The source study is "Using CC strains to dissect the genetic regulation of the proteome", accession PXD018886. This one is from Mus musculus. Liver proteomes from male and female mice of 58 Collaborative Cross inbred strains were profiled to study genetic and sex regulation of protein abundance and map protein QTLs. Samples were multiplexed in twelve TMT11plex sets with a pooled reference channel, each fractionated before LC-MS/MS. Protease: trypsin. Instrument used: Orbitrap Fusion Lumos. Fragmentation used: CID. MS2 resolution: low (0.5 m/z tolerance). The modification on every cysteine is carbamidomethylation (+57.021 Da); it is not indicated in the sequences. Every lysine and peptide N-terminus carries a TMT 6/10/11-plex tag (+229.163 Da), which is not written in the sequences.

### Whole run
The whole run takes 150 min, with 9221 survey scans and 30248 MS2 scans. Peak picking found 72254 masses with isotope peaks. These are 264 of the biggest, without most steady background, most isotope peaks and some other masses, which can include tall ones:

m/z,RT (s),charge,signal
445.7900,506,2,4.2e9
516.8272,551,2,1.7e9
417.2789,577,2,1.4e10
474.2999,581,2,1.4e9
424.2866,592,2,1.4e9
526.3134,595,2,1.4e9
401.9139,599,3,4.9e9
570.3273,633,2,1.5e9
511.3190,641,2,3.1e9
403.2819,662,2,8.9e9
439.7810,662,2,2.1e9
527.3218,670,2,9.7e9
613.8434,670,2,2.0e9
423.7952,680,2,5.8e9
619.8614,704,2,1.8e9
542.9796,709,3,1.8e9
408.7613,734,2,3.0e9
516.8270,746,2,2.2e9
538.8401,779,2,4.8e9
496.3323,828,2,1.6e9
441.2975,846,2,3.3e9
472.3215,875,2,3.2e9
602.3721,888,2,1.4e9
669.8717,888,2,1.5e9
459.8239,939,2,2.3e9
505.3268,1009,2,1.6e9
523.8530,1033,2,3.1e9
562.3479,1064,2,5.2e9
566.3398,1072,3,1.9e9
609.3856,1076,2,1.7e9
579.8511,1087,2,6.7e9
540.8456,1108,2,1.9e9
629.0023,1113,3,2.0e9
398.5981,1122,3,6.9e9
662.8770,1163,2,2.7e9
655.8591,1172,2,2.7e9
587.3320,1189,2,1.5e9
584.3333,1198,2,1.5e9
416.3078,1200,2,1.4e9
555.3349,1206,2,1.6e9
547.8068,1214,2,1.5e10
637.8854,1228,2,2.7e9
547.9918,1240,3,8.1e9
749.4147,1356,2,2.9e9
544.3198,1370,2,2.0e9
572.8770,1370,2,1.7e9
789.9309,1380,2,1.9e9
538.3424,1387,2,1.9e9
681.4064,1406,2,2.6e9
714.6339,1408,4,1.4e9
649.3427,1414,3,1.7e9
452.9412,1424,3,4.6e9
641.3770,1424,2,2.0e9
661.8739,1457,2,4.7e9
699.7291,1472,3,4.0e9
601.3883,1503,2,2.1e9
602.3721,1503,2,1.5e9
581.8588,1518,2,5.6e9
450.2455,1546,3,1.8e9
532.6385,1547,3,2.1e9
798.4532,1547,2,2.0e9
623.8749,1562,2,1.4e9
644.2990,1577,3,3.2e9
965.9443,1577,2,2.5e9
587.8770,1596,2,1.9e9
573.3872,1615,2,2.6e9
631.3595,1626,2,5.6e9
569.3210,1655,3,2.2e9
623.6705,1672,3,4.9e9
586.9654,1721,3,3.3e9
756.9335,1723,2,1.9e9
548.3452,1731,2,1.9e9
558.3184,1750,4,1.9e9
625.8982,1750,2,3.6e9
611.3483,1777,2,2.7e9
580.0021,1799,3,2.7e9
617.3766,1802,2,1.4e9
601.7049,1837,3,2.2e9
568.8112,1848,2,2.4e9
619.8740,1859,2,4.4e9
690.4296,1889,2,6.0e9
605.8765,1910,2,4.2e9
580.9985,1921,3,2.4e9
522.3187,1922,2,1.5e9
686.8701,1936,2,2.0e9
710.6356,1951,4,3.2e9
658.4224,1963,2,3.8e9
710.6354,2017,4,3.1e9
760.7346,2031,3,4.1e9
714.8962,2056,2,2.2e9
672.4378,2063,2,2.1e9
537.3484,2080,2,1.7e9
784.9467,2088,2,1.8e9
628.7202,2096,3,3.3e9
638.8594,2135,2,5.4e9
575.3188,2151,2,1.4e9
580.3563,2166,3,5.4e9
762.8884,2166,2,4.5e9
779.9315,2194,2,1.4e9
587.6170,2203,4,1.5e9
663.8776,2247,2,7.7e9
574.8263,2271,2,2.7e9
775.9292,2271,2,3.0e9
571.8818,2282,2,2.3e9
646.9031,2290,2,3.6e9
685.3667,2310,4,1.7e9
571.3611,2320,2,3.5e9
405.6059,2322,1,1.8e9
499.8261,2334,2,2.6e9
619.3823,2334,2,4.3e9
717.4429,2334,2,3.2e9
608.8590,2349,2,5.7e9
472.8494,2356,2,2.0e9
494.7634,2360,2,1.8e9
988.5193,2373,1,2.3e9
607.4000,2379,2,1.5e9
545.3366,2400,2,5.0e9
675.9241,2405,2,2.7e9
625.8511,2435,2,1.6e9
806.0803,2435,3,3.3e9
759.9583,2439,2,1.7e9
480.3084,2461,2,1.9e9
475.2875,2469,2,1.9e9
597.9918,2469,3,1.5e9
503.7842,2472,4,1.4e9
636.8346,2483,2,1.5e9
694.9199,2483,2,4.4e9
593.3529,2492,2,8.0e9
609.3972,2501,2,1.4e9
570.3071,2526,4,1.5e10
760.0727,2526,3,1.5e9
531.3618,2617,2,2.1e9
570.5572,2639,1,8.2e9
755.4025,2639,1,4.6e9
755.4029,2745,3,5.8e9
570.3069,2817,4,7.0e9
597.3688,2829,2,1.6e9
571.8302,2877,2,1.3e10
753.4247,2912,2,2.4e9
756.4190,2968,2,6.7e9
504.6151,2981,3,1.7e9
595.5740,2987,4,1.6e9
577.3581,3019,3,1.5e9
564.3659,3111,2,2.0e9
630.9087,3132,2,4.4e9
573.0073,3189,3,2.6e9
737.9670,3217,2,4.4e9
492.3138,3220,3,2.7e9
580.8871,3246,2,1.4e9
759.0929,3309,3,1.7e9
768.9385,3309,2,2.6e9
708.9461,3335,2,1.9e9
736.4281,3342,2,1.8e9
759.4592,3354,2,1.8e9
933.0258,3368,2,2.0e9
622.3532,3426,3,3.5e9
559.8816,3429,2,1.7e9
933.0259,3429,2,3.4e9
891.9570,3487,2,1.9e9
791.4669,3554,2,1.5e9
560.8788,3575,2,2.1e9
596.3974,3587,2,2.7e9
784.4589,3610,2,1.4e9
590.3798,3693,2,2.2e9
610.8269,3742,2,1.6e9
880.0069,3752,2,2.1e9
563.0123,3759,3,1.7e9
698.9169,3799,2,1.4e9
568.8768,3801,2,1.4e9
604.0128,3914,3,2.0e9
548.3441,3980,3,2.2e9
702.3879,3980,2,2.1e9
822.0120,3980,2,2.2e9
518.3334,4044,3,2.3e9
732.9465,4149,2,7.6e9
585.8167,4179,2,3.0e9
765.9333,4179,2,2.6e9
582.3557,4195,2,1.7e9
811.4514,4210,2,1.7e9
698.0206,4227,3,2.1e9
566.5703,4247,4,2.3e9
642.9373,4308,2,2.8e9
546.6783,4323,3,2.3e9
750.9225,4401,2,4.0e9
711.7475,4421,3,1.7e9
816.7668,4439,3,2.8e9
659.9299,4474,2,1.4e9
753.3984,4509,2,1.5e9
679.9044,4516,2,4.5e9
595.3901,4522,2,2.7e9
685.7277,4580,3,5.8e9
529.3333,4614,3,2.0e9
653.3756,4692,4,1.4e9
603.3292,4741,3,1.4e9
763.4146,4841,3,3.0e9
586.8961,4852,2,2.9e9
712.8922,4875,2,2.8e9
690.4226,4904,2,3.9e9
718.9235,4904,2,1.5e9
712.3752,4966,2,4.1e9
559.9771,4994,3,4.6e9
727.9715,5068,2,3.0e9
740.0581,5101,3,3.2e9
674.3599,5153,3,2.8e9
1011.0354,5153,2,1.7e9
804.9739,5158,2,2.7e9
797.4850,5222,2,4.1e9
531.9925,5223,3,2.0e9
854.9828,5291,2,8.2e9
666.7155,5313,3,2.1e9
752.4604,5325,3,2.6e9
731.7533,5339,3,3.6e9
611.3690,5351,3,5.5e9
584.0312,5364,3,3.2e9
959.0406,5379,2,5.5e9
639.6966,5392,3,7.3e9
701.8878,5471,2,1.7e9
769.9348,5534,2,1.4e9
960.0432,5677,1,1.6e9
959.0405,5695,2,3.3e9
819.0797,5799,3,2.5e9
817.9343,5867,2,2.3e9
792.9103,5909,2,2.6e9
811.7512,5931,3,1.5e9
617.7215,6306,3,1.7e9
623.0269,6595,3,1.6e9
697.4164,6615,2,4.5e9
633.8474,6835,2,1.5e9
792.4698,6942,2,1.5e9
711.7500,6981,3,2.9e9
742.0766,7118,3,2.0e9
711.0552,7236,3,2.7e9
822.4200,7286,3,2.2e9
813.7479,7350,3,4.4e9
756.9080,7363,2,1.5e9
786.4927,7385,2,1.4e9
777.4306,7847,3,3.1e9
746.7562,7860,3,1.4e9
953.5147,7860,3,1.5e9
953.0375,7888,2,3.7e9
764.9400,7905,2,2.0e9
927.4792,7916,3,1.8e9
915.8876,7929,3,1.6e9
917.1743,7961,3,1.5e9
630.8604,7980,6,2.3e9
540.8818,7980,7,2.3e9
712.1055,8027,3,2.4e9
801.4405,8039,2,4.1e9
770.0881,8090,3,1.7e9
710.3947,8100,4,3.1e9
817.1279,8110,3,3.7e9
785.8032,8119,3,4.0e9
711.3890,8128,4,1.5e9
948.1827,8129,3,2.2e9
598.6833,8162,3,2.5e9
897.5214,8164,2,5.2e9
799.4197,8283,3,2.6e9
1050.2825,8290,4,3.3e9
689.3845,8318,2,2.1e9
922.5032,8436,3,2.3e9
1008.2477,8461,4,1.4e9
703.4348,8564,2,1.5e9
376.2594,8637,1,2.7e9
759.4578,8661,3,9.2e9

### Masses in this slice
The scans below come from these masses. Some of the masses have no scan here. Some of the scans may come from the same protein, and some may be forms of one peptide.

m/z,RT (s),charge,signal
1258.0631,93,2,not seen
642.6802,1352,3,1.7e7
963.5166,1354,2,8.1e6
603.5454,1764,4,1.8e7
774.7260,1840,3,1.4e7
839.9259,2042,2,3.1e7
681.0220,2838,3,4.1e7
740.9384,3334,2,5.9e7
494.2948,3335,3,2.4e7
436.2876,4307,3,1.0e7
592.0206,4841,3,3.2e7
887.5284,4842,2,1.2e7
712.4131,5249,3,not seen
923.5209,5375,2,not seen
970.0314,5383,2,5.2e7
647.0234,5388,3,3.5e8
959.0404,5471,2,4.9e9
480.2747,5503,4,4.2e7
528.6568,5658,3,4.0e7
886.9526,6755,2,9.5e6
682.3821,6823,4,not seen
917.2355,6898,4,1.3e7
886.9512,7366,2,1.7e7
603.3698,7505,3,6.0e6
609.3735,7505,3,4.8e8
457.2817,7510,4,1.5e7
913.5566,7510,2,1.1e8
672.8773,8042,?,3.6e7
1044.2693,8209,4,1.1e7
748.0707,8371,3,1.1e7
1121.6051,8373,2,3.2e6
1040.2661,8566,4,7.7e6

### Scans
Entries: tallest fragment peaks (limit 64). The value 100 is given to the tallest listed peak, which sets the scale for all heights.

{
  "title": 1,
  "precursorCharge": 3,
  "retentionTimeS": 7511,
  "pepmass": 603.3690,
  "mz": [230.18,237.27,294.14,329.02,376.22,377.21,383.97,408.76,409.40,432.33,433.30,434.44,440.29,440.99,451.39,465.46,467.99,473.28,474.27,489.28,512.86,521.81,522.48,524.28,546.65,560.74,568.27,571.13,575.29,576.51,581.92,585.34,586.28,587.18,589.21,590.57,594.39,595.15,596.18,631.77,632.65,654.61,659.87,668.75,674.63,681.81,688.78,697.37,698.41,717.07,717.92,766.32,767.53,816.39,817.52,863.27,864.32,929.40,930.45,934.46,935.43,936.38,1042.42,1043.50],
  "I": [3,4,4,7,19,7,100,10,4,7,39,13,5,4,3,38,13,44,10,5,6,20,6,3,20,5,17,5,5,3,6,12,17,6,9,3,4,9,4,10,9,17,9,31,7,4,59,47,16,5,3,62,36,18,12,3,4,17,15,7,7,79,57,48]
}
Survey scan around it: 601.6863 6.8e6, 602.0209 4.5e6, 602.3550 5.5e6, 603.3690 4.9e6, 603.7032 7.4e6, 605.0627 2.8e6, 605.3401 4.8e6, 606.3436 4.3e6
Match: ETLQDLLPT[Dehydrated]LPK
ID confidence: 85%
Also possible: none close
From: SEC14-like protein 4 (Sec14l4, Q8R0F9)
Ion assignments:
376.22,y_1
383.97,y_5++
408.76,b_5++
440.29,y_6++
465.46,b_6++
473.28,y_2
474.27,y_2 isotope
521.81,b_7++
568.27,y_3-H2O
586.28,y_3
587.18,y_3 isotope
668.75,b_10++
766.32,y_5
816.39,b_5
929.40,b_6
1042.42,b_7
1043.50,b_7 isotope

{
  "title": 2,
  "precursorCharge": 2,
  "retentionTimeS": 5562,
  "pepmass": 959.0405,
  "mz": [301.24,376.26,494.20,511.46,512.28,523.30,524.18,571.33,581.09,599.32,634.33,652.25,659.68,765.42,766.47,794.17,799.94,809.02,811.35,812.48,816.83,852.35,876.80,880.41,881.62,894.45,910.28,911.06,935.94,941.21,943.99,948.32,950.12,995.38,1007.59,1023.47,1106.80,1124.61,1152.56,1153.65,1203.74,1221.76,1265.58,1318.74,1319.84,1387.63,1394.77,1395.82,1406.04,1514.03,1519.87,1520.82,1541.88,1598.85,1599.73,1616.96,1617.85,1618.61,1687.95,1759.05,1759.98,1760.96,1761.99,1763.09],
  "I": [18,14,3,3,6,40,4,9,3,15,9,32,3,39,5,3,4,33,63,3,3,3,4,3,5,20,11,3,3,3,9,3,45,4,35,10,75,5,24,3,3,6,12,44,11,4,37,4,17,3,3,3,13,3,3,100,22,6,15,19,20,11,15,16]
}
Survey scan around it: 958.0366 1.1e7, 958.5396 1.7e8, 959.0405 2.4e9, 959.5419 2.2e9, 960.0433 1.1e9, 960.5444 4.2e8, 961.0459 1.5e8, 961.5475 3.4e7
Match: APNSPDVLEIEFK
ID confidence: 99%
Also possible: none close
From: Argininosuccinate synthase (Ass1, P16460)
Ion assignments:
301.24,b_1
376.26,y_1
494.20,b_3-H2O
512.28,b_3
523.30,y_2
524.18,y_2 isotope
571.33,a_4
599.32,b_4
634.33,y_3-H2O
652.25,y_3
765.42,y_4
766.47,y_4 isotope
799.94,y_12-H2O++
809.02,y_12++
811.35,b_6
812.48,b_6 isotope
894.45,y_5
950.12,precursor-H2O++
1007.59,y_6
1023.47,b_8
1106.80,y_7
1124.61,a_9
1152.56,b_9
1153.65,b_9 isotope
1203.74,y_8-H2O
1221.76,y_8
1265.58,b_10
1318.74,y_9
1319.84,y_9 isotope
1387.63,y_10-H2O
1394.77,b_11
1395.82,b_11 isotope
1519.87,y_11
1520.82,y_11 isotope
1541.88,b_12
1598.85,y_12-H2O
1599.73,y_12-NH3
1616.96,y_12
1617.85,y_12 isotope

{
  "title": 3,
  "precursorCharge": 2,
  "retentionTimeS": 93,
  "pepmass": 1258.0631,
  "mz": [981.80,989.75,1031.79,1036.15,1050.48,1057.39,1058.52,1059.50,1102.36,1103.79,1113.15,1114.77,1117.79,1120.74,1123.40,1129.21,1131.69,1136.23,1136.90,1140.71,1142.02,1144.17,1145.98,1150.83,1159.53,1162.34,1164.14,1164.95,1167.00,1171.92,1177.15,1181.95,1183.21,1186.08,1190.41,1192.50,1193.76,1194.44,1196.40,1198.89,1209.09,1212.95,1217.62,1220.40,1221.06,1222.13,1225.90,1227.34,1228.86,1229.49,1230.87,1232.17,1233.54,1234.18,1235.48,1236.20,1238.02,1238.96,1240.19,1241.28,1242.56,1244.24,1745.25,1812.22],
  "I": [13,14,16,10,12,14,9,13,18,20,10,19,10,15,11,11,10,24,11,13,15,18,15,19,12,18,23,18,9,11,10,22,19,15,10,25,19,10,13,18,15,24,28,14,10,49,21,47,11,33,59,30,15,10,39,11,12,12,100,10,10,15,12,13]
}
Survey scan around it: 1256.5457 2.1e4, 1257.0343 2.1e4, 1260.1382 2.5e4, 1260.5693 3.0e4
Match: no peptide assigned

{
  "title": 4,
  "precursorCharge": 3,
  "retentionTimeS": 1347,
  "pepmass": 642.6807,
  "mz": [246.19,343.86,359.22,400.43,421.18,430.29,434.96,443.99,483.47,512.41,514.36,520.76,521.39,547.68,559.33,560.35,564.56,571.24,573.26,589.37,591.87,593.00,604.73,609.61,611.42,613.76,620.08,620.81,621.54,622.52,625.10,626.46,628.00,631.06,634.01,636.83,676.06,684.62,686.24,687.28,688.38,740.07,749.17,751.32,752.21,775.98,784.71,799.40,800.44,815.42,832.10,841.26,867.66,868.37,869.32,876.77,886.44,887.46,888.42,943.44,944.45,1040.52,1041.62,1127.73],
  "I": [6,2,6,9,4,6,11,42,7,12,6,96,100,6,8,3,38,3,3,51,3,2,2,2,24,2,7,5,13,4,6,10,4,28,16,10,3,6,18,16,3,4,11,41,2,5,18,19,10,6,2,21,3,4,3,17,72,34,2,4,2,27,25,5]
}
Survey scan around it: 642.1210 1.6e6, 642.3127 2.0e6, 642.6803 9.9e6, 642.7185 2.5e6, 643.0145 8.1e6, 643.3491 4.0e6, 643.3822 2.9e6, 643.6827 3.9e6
Match: GQVGDLSPQQQEALAR
ID confidence: 99%
Also possible: none close
From: SEC14-like protein 4 (Sec14l4, Q8R0F9)
Ion assignments:
246.19,y_2
359.22,y_3
400.43,b_6++
430.29,y_4
443.99,b_7++
514.36,b_3
520.76,y_9++
559.33,y_5
560.35,y_5 isotope
564.56,y_10++
571.24,b_4
611.42,b_10-H2O++
636.83,precursor-H2O+++
686.24,b_5
749.17,b_12++
784.71,b_13++
799.40,b_6
800.44,b_6 isotope
815.42,y_7
841.26,b_14++
876.77,b_15++
886.44,b_7
887.46,b_7 isotope
943.44,y_8
944.45,y_8 isotope
1040.52,y_9

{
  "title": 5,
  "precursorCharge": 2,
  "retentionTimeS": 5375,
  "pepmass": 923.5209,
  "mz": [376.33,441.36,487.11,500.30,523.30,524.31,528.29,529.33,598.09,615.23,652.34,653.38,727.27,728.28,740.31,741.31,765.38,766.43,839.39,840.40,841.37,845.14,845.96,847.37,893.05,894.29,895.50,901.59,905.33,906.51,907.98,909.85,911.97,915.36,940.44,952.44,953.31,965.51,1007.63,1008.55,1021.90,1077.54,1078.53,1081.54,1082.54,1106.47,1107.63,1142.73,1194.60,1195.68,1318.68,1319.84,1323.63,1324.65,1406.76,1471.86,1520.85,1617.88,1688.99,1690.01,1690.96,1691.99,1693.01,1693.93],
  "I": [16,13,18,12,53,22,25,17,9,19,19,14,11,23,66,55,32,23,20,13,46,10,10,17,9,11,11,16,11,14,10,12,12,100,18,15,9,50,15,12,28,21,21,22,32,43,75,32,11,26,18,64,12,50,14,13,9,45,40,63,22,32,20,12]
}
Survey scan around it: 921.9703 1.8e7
Against scan 2, the neutral mass is about 71.04 Da lighter. The peaks in common include scan 2's y_1, y_2, y_3, y_4, y_6, y_7 and y_9. Shifted by that mass: scan 2's b_3 to 441.36 (b_2 here), b_4 to 528.29 (b_3 here), b_6 to 740.31 (b_5 here), b_8 to 952.44 (b_7 here), b_9 to 1081.54 (b_8 here).
Match: PNSPDVLEIEFK
ID confidence: 99%
Also possible: none close
From: Argininosuccinate synthase (Ass1, P16460)
Ion assignments:
376.33,y_1
441.36,b_2
500.30,a_3
523.30,y_2
524.31,y_2 isotope
528.29,b_3
652.34,y_3
740.31,b_5
765.38,y_4
839.39,b_6
840.40,b_6 isotope
915.36,precursor-NH3++
952.44,b_7
953.31,b_7 isotope
1007.63,y_6
1008.55,y_6 isotope
1081.54,b_8
1106.47,y_7
1194.60,b_9
1318.68,y_9
1323.63,b_10

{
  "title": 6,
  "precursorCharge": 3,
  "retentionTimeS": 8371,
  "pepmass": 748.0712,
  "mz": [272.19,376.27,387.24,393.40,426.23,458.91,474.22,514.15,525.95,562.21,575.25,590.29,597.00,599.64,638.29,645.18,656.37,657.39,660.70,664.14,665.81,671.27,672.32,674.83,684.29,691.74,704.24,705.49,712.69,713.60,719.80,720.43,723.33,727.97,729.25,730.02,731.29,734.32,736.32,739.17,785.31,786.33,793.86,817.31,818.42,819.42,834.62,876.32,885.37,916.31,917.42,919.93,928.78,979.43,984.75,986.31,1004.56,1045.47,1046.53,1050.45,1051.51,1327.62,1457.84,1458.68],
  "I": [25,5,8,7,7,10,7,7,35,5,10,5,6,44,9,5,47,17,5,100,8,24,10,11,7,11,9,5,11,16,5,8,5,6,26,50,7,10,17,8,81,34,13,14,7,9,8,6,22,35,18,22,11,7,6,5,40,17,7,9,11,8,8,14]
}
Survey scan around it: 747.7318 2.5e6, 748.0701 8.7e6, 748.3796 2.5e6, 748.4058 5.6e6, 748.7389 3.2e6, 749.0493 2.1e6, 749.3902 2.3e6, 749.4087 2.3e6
Match: LLSLPPEAFEMPLTSDPR
ID confidence: 99%
Also possible: none close
From: Hormone-sensitive lipase (Lipe, P54310)
Ion assignments:
272.19,y_2
387.24,y_3
458.91,y_8++
474.22,y_4
514.15,y_9-H2O++
525.95,b_8++
575.25,y_5
590.29,b_9-H2O++
597.00,y_10++
599.64,b_9++
638.29,b_4-H2O
656.37,b_4
657.39,b_4 isotope
664.14,b_10++
671.27,y_6-NH3
672.32,y_6-NH3 isotope
720.43,b_11-H2O++
729.25,b_11++
785.31,y_7
786.33,y_7 isotope
793.86,y_14++
834.62,b_13++
916.31,y_8
917.42,y_8 isotope
919.93,b_15-H2O++ or b_15-NH3++
928.78,b_15++
979.43,b_7
1045.47,y_9
1046.53,y_9 isotope
1050.45,b_8
1457.84,b_11

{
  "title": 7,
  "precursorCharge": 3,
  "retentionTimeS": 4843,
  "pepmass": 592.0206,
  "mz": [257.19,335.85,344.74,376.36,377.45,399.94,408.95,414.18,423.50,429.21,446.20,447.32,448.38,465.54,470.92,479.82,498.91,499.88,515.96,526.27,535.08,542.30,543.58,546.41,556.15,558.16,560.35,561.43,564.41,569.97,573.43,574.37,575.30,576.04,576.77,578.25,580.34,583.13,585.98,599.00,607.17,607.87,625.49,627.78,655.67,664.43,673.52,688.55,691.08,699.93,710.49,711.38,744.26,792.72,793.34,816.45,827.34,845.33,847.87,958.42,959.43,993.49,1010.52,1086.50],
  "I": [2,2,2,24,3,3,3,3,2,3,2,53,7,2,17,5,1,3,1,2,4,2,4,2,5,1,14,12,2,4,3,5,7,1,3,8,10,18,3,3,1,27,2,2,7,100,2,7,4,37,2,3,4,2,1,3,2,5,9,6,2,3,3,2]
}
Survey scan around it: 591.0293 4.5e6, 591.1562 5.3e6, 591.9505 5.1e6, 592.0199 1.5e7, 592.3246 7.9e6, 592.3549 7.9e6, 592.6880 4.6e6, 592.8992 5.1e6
Match: ENLSATLQQLAK
ID confidence: 99%
Also possible: none close
From: C-type lectin domain family 1 member B (Clec1b, Q9JL99)
Ion assignments:
376.36,y_1
377.45,y_1 isotope
447.32,y_2
448.38,y_2 isotope
470.92,b_7-H2O++
479.82,b_7++
560.35,y_3
607.87,b_9++
664.43,b_10++
673.52,b_4
688.55,y_4
699.93,b_11++
744.26,b_5
816.45,y_5
845.33,b_6
958.42,b_7
959.43,b_7 isotope
1086.50,b_8

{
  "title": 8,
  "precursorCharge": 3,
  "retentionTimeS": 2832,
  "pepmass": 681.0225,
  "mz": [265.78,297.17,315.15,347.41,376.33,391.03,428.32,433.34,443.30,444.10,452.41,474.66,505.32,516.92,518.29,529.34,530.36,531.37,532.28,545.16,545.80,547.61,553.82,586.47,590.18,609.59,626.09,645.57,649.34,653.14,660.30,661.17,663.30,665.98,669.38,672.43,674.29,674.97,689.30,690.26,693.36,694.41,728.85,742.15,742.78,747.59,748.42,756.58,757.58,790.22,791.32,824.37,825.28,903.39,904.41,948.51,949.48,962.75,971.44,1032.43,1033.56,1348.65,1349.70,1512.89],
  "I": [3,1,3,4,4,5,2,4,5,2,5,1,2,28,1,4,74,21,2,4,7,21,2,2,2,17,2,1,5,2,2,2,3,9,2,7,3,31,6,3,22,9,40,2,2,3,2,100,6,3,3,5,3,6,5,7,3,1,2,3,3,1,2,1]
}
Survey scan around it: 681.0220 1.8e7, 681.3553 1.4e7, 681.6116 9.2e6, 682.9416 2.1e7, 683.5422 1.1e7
Match: CAEVTLEGQMYPGK
ID confidence: 99%
Also possible: none close
From: LRP chaperone MESD (Mesd, Q9ERE7)
Ion assignments:
265.78,y_3++
376.33,y_1
433.34,y_2
505.32,y_7++
516.92,b_7++
530.36,y_3
531.37,y_3 isotope
545.16,b_8++
609.59,b_9++
665.98,b_10-H2O++
689.30,b_4
690.26,b_4 isotope
693.36,y_4
694.41,y_4 isotope
756.58,b_11++
790.22,b_5
824.37,y_5
825.28,y_5 isotope
903.39,b_6
1032.43,b_7
1348.65,b_10

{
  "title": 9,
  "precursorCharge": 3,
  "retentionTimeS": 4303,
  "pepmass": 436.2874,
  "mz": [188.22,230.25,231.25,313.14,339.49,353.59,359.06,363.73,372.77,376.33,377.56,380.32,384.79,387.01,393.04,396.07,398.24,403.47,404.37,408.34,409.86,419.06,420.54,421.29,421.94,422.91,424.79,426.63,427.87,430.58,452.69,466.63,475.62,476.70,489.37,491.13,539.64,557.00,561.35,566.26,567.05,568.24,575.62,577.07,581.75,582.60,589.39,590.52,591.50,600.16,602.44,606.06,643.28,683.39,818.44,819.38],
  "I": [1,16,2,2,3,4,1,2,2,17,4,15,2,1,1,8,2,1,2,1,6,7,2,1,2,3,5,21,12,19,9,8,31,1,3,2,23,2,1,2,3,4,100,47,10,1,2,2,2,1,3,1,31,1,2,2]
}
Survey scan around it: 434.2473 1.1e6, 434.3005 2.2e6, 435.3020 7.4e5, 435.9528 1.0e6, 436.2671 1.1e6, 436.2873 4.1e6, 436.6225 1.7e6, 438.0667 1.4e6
Match: FISQLLK
ID confidence: 85%
Also possible: none close
From: Serine/threonine-protein phosphatase 6 regulatory subunit 2 (Ppp6r2, Q8R3Q2)
Ion assignments:
376.33,y_1
430.58,precursor-H2O+++
489.37,y_2
602.44,y_3

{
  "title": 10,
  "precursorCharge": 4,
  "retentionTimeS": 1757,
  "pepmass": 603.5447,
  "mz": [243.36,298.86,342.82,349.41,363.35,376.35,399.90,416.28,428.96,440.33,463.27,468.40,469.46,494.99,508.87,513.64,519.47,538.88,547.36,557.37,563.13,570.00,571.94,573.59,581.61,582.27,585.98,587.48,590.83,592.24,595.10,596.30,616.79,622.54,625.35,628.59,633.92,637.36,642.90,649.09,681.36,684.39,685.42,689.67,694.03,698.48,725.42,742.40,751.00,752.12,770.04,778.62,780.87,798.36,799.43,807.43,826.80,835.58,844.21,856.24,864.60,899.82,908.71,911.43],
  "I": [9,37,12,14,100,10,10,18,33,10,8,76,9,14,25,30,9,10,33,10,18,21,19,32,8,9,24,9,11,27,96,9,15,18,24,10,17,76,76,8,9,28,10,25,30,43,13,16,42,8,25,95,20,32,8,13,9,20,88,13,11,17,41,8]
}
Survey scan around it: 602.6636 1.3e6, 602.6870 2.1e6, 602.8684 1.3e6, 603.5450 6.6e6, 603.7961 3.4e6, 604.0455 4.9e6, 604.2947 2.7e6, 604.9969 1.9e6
Match: THQEMCEQLNINHMIQR
ID confidence: 99%
Also possible: none close
From: Ubiquitin conjugation factor E4 (Ube4a, G3X9Y5)
Ion assignments:
298.86,b_3++
342.82,y_5++ or y_8+++
363.35,b_4++
399.90,y_6++
416.28,y_3
428.96,b_5++
440.33,a_2
468.40,b_2
469.46,b_2 isotope
508.87,b_6++
547.36,y_4
570.00,y_9++
573.59,b_7++
633.92,y_10++
637.36,b_8++
684.39,y_5
685.42,y_5 isotope
694.03,b_9++
698.48,y_11++
725.42,b_4
751.00,b_10++
778.62,y_12++
798.36,y_6
799.43,y_6 isotope
807.43,b_11++
844.21,y_13++
864.60,b_12++
908.71,y_14++
911.43,y_7

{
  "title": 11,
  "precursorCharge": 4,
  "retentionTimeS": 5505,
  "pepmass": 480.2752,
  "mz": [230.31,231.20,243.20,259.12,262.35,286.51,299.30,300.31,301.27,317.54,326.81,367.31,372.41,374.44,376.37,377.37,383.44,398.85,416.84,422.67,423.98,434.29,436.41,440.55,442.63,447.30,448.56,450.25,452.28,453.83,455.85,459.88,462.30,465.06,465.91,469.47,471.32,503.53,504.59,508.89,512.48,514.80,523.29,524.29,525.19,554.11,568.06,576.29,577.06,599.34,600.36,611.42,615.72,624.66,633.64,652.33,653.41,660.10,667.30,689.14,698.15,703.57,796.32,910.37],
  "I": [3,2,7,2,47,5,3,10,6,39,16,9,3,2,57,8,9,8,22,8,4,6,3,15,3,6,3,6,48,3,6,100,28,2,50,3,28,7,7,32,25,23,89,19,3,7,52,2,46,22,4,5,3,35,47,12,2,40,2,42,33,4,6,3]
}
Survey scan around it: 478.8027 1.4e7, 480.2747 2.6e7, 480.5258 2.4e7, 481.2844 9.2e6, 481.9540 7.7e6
Match: APNSPDVLEIEFK isolated at M+1
ID confidence: 99%
Also possible: none close
From: Argininosuccinate synthase (Ass1, P16460)
Ion assignments:
262.35,y_2++
300.31,b_4++
326.81,y_3++
376.37,y_1
377.37,y_1 isotope
383.44,y_4++
455.85,b_7++
512.48,b_8++ or b_3
523.29,y_2
524.29,y_2 isotope
568.06,b_9-H2O++
577.06,b_9++
599.34,b_4
600.36,b_4 isotope
611.42,y_8++
633.64,b_10++
652.33,y_3
653.41,y_3 isotope
660.10,y_9++
689.14,b_11-H2O++
698.15,b_11++
703.57,y_10++
910.37,b_7

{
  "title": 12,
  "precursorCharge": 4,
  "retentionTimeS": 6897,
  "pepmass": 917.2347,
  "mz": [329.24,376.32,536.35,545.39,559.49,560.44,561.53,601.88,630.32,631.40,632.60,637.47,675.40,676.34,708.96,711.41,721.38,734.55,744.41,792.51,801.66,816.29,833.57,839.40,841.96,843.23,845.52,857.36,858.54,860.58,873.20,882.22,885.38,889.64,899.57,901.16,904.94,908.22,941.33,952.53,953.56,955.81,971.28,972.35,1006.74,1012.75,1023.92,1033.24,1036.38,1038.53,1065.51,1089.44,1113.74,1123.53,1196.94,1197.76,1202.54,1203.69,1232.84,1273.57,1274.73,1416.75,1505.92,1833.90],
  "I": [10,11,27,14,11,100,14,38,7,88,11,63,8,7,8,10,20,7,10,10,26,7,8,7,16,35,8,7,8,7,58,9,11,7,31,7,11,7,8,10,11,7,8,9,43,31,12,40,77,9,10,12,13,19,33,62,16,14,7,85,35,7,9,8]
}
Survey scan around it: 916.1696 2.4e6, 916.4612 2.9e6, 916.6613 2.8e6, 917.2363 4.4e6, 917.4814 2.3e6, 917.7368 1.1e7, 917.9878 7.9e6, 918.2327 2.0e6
Match: AECPDSTVLAPACPAPSEVTISPAVATIAPSK
ID confidence: 90%
Also possible: none close
From: Serine/threonine-protein phosphatase 6 regulatory subunit 2 (Ppp6r2, Q8R3Q2)
Ion assignments:
376.32,y_1
545.39,b_8++
560.44,y_3
561.53,y_3 isotope
601.88,b_9++
631.40,y_4
632.60,y_4 isotope
637.47,b_10++
721.38,b_12++
744.41,y_5
792.51,y_14++
845.52,y_6
857.36,y_15++
885.38,b_15++
899.57,y_7-NH3
972.35,b_7-H2O
1033.24,y_19++
1089.44,b_8
1196.94,y_22++
1202.54,b_9
1203.69,b_9 isotope
1232.84,y_23++
1273.57,b_10
1274.73,b_10 isotope

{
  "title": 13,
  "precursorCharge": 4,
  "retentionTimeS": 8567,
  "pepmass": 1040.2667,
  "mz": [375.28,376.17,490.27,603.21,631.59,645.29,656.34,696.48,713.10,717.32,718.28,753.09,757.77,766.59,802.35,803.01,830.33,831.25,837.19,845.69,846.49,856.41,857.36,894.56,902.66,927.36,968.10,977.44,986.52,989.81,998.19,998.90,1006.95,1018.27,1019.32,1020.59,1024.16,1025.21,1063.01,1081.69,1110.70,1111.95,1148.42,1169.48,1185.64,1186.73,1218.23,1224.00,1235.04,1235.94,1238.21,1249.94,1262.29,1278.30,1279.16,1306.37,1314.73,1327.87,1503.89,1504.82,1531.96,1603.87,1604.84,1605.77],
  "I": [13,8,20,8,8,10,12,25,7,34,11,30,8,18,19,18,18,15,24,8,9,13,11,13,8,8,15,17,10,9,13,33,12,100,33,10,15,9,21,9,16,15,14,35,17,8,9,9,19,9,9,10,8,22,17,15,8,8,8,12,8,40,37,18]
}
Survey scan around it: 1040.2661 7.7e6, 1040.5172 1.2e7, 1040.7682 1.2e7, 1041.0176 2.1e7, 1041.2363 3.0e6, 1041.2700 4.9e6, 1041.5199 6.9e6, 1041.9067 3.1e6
Match: ESPLSLYNEELVSMNVQGDYEPIDATGFININ[Deamidated]SLR
ID confidence: 95%
Also possible: none close
From: Argininosuccinate synthase (Ass1, P16460)
Ion assignments:
375.28,y_3
490.27,y_4
603.21,y_5
656.34,b_4
717.32,y_6
718.28,y_6 isotope
753.09,b_11++
766.59,y_14++
830.33,y_7
856.41,b_6
977.44,y_8
998.90,y_18++
1018.27,b_16++
1063.01,y_19++
1110.70,b_18++
1111.95,y_20++
1169.48,y_21++
1235.04,y_22++
1249.94,b_20++
1278.30,y_23++
1327.87,y_24++
1531.96,y_14
1603.87,b_12
1604.84,b_12 isotope

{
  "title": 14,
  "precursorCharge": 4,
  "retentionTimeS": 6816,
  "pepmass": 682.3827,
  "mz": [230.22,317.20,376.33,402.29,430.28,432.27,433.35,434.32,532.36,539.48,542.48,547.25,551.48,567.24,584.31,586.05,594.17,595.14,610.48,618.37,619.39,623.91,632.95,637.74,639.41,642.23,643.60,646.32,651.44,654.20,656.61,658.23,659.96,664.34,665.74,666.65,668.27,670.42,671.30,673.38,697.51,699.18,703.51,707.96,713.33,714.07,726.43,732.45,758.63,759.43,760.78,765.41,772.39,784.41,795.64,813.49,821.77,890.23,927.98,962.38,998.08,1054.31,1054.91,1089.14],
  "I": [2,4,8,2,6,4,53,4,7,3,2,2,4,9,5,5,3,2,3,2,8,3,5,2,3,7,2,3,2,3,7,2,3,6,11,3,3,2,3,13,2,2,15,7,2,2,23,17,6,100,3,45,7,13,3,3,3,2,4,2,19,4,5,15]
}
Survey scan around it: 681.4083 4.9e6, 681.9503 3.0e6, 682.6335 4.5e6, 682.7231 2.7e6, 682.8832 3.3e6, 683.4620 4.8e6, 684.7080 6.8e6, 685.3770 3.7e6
Match: GLSLGGSDGGASILDLHSGALSVGK
ID confidence: 99%
Also possible: none close
From: 2-oxoglutarate and iron-dependent oxygenase domain-containing protein 3 (Ogfod3, Q9D136)
Ion assignments:
376.33,y_1
402.29,y_6++
433.35,y_2
434.32,y_2 isotope
532.36,y_3
619.39,y_4
639.41,b_5-H2O
651.44,b_13++
707.96,b_14++
732.45,y_5
765.41,b_15++
784.41,b_7-NH3
998.08,b_20++ or y_19-H2O++
1089.14,b_22-H2O++

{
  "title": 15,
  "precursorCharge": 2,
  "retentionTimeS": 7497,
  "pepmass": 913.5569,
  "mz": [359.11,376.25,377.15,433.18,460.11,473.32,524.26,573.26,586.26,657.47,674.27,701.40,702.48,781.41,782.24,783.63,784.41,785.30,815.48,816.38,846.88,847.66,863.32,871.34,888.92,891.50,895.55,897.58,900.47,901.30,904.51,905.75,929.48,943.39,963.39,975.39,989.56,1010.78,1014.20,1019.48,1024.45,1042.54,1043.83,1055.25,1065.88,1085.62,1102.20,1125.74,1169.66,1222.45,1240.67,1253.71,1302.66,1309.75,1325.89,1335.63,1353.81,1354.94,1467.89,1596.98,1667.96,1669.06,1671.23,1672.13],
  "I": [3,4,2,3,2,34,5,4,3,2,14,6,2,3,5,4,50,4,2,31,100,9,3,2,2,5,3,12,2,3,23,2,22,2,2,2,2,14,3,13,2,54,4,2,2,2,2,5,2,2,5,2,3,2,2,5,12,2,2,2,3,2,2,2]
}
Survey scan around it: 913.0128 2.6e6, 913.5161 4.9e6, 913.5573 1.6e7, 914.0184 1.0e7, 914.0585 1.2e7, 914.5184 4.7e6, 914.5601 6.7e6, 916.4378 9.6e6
Compared with scan 1, the neutral mass is about 18.01 Da heavier. The peaks in common include scan 1's b_5, b_6, b_7, y_1, y_2 and y_3. Shifted by that mass: scan 1's y_5 to 784.41.
Match: ETLQDLLPTLPK
ID confidence: 99%
Also possible: none close
From: SEC14-like protein 4 (Sec14l4, Q8R0F9)
Ion assignments:
359.11,b_1
376.25,y_1
473.32,y_2
573.26,b_3
586.26,y_3
701.40,b_4
702.48,b_4 isotope
784.41,y_5
785.30,y_5 isotope
816.38,b_5
897.58,y_6
904.51,precursor-H2O++
929.48,b_6
1010.78,y_7
1042.54,b_7
1125.74,y_8
1240.67,b_9
1253.71,y_9
1335.63,b_10-H2O
1353.81,b_10
1354.94,b_10 isotope

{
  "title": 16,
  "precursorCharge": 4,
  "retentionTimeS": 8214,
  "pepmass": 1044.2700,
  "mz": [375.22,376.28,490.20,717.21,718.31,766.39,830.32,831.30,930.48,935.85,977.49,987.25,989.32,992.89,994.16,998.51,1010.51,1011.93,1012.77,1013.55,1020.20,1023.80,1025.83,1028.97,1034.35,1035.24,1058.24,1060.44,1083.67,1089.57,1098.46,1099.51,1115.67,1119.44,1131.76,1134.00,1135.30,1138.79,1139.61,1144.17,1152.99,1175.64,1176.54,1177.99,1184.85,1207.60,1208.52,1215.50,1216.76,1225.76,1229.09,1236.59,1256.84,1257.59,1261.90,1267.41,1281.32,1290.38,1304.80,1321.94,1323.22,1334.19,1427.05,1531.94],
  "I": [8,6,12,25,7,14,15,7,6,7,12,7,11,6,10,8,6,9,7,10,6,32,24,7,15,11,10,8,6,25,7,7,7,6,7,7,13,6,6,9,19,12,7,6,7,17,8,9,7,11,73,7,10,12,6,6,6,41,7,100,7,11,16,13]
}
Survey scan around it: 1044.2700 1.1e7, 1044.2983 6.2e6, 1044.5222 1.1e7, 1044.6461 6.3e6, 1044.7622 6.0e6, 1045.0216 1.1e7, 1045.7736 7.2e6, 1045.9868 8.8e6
Against scan 13, this peptide measures about 16.01 Da heavier. The peaks in common include that scan's y_3, y_4, y_6, y_7, y_8, y_14, y_14++ and y_18++. Shifted by that mass, divided by the ion's charge: scan 13's b_20++ to 1257.59.
Match: ESPLSLYNEELVSM[Oxidation]NVQGDYEPIDATGFININ[Deamidated]SLR
ID confidence: 80%
Also possible: none close
From: Argininosuccinate synthase (Ass1, P16460), if the peptide is right
Ion assignments:
375.22,y_3
490.20,y_4
717.21,y_6
718.31,y_6 isotope
766.39,y_14++
830.32,y_7
831.30,y_7 isotope
977.49,y_8
998.51,y_18++
1034.35,y_9
1035.24,y_9 isotope
1135.30,y_10
1257.59,b_20++
1321.94,b_21++
1427.05,b_23++
1531.94,y_14

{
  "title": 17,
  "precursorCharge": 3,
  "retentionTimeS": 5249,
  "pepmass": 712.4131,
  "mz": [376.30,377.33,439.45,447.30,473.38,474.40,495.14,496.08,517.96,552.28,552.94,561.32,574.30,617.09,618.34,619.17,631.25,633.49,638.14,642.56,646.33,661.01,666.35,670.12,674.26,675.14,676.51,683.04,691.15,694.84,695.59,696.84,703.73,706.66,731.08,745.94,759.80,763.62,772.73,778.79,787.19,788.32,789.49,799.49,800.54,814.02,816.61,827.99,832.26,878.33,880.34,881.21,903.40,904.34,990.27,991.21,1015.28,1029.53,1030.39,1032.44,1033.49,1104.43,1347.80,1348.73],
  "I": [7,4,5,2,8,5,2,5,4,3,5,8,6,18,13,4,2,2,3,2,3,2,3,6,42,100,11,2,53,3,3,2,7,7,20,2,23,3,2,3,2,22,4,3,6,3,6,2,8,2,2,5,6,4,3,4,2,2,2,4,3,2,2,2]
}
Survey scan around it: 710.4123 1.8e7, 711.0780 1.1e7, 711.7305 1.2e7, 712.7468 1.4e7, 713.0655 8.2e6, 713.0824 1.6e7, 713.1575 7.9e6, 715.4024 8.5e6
Match: RYTLNILEDIGGGQK
ID confidence: 99%
Also possible: none close
From: Plastin-2 (Lcp1, Q61233)
Ion assignments:
376.30,y_1
552.28,b_7++
561.32,y_3
617.09,b_8++
618.34,y_4
619.17,y_4 isotope
674.26,b_9++
675.14,y_5
731.08,b_10++
759.80,b_11++
788.32,y_6 or b_12++
816.61,b_13++
903.40,y_7
904.34,y_7 isotope
1032.44,y_8
1347.80,b_9
1348.73,b_9 isotope

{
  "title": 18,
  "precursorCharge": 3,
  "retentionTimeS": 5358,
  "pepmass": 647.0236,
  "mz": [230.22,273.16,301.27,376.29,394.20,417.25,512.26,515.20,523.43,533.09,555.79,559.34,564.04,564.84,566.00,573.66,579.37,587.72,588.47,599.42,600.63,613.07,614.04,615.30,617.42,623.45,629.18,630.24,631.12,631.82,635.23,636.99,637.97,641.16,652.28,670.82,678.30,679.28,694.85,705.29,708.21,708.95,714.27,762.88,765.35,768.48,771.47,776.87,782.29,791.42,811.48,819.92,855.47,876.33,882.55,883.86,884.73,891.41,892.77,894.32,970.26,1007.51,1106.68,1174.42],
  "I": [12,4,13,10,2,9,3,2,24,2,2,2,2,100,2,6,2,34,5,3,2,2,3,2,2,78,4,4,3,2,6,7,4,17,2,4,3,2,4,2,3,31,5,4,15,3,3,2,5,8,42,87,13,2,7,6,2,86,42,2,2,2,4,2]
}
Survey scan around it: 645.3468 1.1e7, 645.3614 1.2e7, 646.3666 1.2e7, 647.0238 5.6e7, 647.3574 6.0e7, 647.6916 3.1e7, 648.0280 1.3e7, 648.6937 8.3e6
Against scan 2, the neutral mass is about 21.98 Da heavier. The peaks in common include that scan's b_1, b_4, b_6, y_1, y_2 and y_4. Shifted by that mass, divided by the ion's charge: scan 2's y_12++ to 819.92.
Match: APNSPDVLEIEFK with a sodium ion in place of a proton (+21.982 Da); the site is not settled
ID confidence: 90%
Also possible: none close
From: Argininosuccinate synthase (Ass1, P16460)
Ion assignments:
301.27,b_1
376.29,y_1
523.43,y_2
564.84,y_7++
587.72,b_9++
599.42,b_4
641.16,precursor-H2O+++
708.95,b_11++
765.35,y_4
771.47,y_11++
811.48,b_6
819.92,y_12++

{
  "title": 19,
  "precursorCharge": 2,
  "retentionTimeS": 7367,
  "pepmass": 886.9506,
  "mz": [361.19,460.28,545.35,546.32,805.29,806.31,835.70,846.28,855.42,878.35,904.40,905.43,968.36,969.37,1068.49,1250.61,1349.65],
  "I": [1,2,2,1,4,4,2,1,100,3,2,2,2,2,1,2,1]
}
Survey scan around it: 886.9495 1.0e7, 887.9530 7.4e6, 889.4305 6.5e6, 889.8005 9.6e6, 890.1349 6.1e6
Match: MVM[Oxidation]VFDMEGLSLR
ID confidence: 85%
Also possible: none close
From: SEC14-like protein 4 (Sec14l4, Q8R0F9)
Ion assignments:
361.19,b_1
460.28,b_2
545.35,y_5
805.29,y_7

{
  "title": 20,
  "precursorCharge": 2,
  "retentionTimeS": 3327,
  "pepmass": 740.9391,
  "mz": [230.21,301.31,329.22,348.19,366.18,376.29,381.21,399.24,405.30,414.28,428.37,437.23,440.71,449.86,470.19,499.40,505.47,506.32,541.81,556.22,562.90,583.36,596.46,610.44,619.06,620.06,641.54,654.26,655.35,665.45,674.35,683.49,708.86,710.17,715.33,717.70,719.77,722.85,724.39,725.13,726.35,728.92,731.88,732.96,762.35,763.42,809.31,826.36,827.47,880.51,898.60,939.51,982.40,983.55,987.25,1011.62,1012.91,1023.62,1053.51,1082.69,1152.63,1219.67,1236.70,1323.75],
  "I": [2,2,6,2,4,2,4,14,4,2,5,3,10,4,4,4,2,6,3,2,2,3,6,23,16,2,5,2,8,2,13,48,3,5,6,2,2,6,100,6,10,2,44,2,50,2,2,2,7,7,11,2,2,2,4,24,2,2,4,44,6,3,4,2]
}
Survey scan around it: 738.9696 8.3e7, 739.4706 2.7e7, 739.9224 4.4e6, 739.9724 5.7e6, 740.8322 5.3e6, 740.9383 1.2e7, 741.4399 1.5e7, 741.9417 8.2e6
Match: VVARTERQHR
ID confidence: 90%
Also possible: none close
From: DNA polymerase theta (Polq, Q8CGS6)
Ion assignments:
301.31,a_1
329.22,b_1
428.37,b_2
499.40,b_3
596.46,y_4
655.35,b_4
731.88,precursor-H2O++
826.36,y_6
982.40,y_7
983.55,y_7 isotope
1023.62,b_7-H2O
1053.51,y_8

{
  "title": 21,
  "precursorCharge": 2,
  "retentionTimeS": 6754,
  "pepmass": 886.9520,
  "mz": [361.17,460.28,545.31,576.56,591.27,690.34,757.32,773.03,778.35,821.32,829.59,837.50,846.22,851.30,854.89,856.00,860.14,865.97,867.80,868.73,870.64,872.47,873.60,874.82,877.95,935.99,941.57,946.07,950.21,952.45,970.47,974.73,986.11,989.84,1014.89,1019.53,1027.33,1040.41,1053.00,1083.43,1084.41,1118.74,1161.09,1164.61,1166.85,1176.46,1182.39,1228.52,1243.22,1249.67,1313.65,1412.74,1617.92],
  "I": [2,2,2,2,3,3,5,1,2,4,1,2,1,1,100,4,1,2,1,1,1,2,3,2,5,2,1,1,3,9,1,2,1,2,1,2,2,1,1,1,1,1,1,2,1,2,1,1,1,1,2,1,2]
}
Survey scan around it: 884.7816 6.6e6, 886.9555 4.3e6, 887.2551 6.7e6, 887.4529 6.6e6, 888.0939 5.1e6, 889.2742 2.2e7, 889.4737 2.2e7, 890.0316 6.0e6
Match: MVMVFDM[Oxidation]EGLSLR
ID confidence: 99%
Also possible: none close
From: SEC14-like protein 4 (Sec14l4, Q8R0F9)
Ion assignments:
361.17,b_1
545.31,y_5
591.27,b_3
690.34,b_4
821.32,y_7
837.50,b_5
877.95,precursor-H2O++
952.45,b_6

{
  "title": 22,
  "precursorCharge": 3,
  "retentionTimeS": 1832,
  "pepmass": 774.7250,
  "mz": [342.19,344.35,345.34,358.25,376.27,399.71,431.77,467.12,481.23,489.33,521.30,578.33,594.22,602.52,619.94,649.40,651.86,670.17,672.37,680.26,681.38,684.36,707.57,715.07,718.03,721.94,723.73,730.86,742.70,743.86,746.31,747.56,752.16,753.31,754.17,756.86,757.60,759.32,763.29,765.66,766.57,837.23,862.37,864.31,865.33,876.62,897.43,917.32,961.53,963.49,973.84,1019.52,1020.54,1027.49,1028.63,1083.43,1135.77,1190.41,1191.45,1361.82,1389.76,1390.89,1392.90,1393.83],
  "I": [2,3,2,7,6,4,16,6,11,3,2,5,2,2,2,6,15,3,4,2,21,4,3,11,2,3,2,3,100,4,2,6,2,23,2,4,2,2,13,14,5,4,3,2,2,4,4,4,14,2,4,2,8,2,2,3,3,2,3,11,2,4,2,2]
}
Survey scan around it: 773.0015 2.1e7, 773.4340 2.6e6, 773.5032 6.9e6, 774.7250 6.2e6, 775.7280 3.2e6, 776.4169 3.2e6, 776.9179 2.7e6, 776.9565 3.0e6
Match: YNAHM[Oxidation]VPEDGSLNCLK
ID confidence: 99%
Also possible: none close
From: SEC14-like protein 4 (Sec14l4, Q8R0F9)
Ion assignments:
376.27,y_1
431.77,b_5++
481.23,b_6++
489.33,y_2
578.33,b_3
594.22,b_8++
649.40,y_3
651.86,b_9++
680.26,b_10++
681.38,y_10++
715.07,b_11-H2O++
730.86,y_11++
763.29,y_4
862.37,b_5
876.62,y_5
917.32,b_14++
961.53,b_6
963.49,y_6
1020.54,y_7
1361.82,y_10

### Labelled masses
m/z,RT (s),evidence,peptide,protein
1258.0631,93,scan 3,no label,-
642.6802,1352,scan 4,GQVGDLSPQQQEALAR,Sec14l4
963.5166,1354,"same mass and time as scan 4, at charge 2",GQVGDLSPQQQEALAR,Sec14l4
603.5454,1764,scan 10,THQEMCEQLNINHMIQR,Ube4a
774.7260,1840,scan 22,YNAHM[Oxidation]VPEDGSLNCLK,Sec14l4
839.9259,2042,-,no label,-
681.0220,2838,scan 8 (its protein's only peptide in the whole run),CAEVTLEGQMYPGK,Mesd (rests on one peptide)
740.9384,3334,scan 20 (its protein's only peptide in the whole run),VVARTERQHR,Polq (rests on one peptide)
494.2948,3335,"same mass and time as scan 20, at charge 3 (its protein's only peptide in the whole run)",VVARTERQHR,Polq (rests on one peptide)
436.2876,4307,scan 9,FISQLLK,Ppp6r2
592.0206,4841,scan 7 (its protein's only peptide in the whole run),ENLSATLQQLAK,Clec1b (rests on one peptide)
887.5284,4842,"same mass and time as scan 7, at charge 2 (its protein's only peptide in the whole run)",ENLSATLQQLAK,Clec1b (rests on one peptide)
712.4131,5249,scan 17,RYTLNILEDIGGGQK,Lcp1
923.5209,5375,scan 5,PNSPDVLEIEFK,Ass1
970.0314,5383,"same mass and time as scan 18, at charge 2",APNSPDVLEIEFK with a sodium ion in place of a proton (+21.982 Da); the site is not settled,Ass1
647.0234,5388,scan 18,"APNSPDVLEIEFK, carrying a sodium ion in place of a proton (+21.982 Da) at an undetermined site",Ass1
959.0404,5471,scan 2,APNSPDVLEIEFK,Ass1
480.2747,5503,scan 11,APNSPDVLEIEFK isolated at M+1,Ass1
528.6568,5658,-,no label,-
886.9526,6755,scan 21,MVMVFDM[Oxidation]EGLSLR,Sec14l4
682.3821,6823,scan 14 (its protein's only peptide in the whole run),GLSLGGSDGGASILDLHSGALSVGK,Ogfod3 (rests on one peptide)
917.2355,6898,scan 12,AECPDSTVLAPACPAPSEVTISPAVATIAPSK,Ppp6r2
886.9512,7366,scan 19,MVM[Oxidation]VFDMEGLSLR,Sec14l4
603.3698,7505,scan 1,ETLQDLLPT[Dehydrated]LPK,Sec14l4
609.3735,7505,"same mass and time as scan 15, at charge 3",ETLQDLLPTLPK,Sec14l4
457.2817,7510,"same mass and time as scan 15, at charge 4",ETLQDLLPTLPK,Sec14l4
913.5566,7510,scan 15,ETLQDLLPTLPK,Sec14l4
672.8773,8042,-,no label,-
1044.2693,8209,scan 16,ESPLSLYNEELVSM[Oxidation]NVQGDYEPIDATGFININ[Deamidated]SLR (uncertain),"Ass1, if the peptide is right"
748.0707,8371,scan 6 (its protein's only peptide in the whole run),LLSLPPEAFEMPLTSDPR,Lipe (rests on one peptide)
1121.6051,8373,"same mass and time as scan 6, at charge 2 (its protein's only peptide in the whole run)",LLSLPPEAFEMPLTSDPR,Lipe (rests on one peptide)
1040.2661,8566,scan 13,ESPLSLYNEELVSMNVQGDYEPIDATGFININ[Deamidated]SLR,Ass1

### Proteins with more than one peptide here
- Scans 1, 4, 15, 19, 21 and 22: 4 peptides of SEC14-like protein 4 (Sec14l4, Q8R0F9). These scans cover residues 3-18, 21-32, 149-161 and 342-357 of its 403 residues.
- Scans 2, 5, 11, 13 and 18: 3 peptides of Argininosuccinate synthase (Ass1, P16460). These scans cover residues 216-228 and 364-398 of its 412 residues. Scan 16 may belong here too.
- Scans 9 and 12: 2 peptides of Serine/threonine-protein phosphatase 6 regulatory subunit 2 (Ppp6r2, Q8R3Q2). These scans cover residues 149-155 and 833-864 of its 923 residues.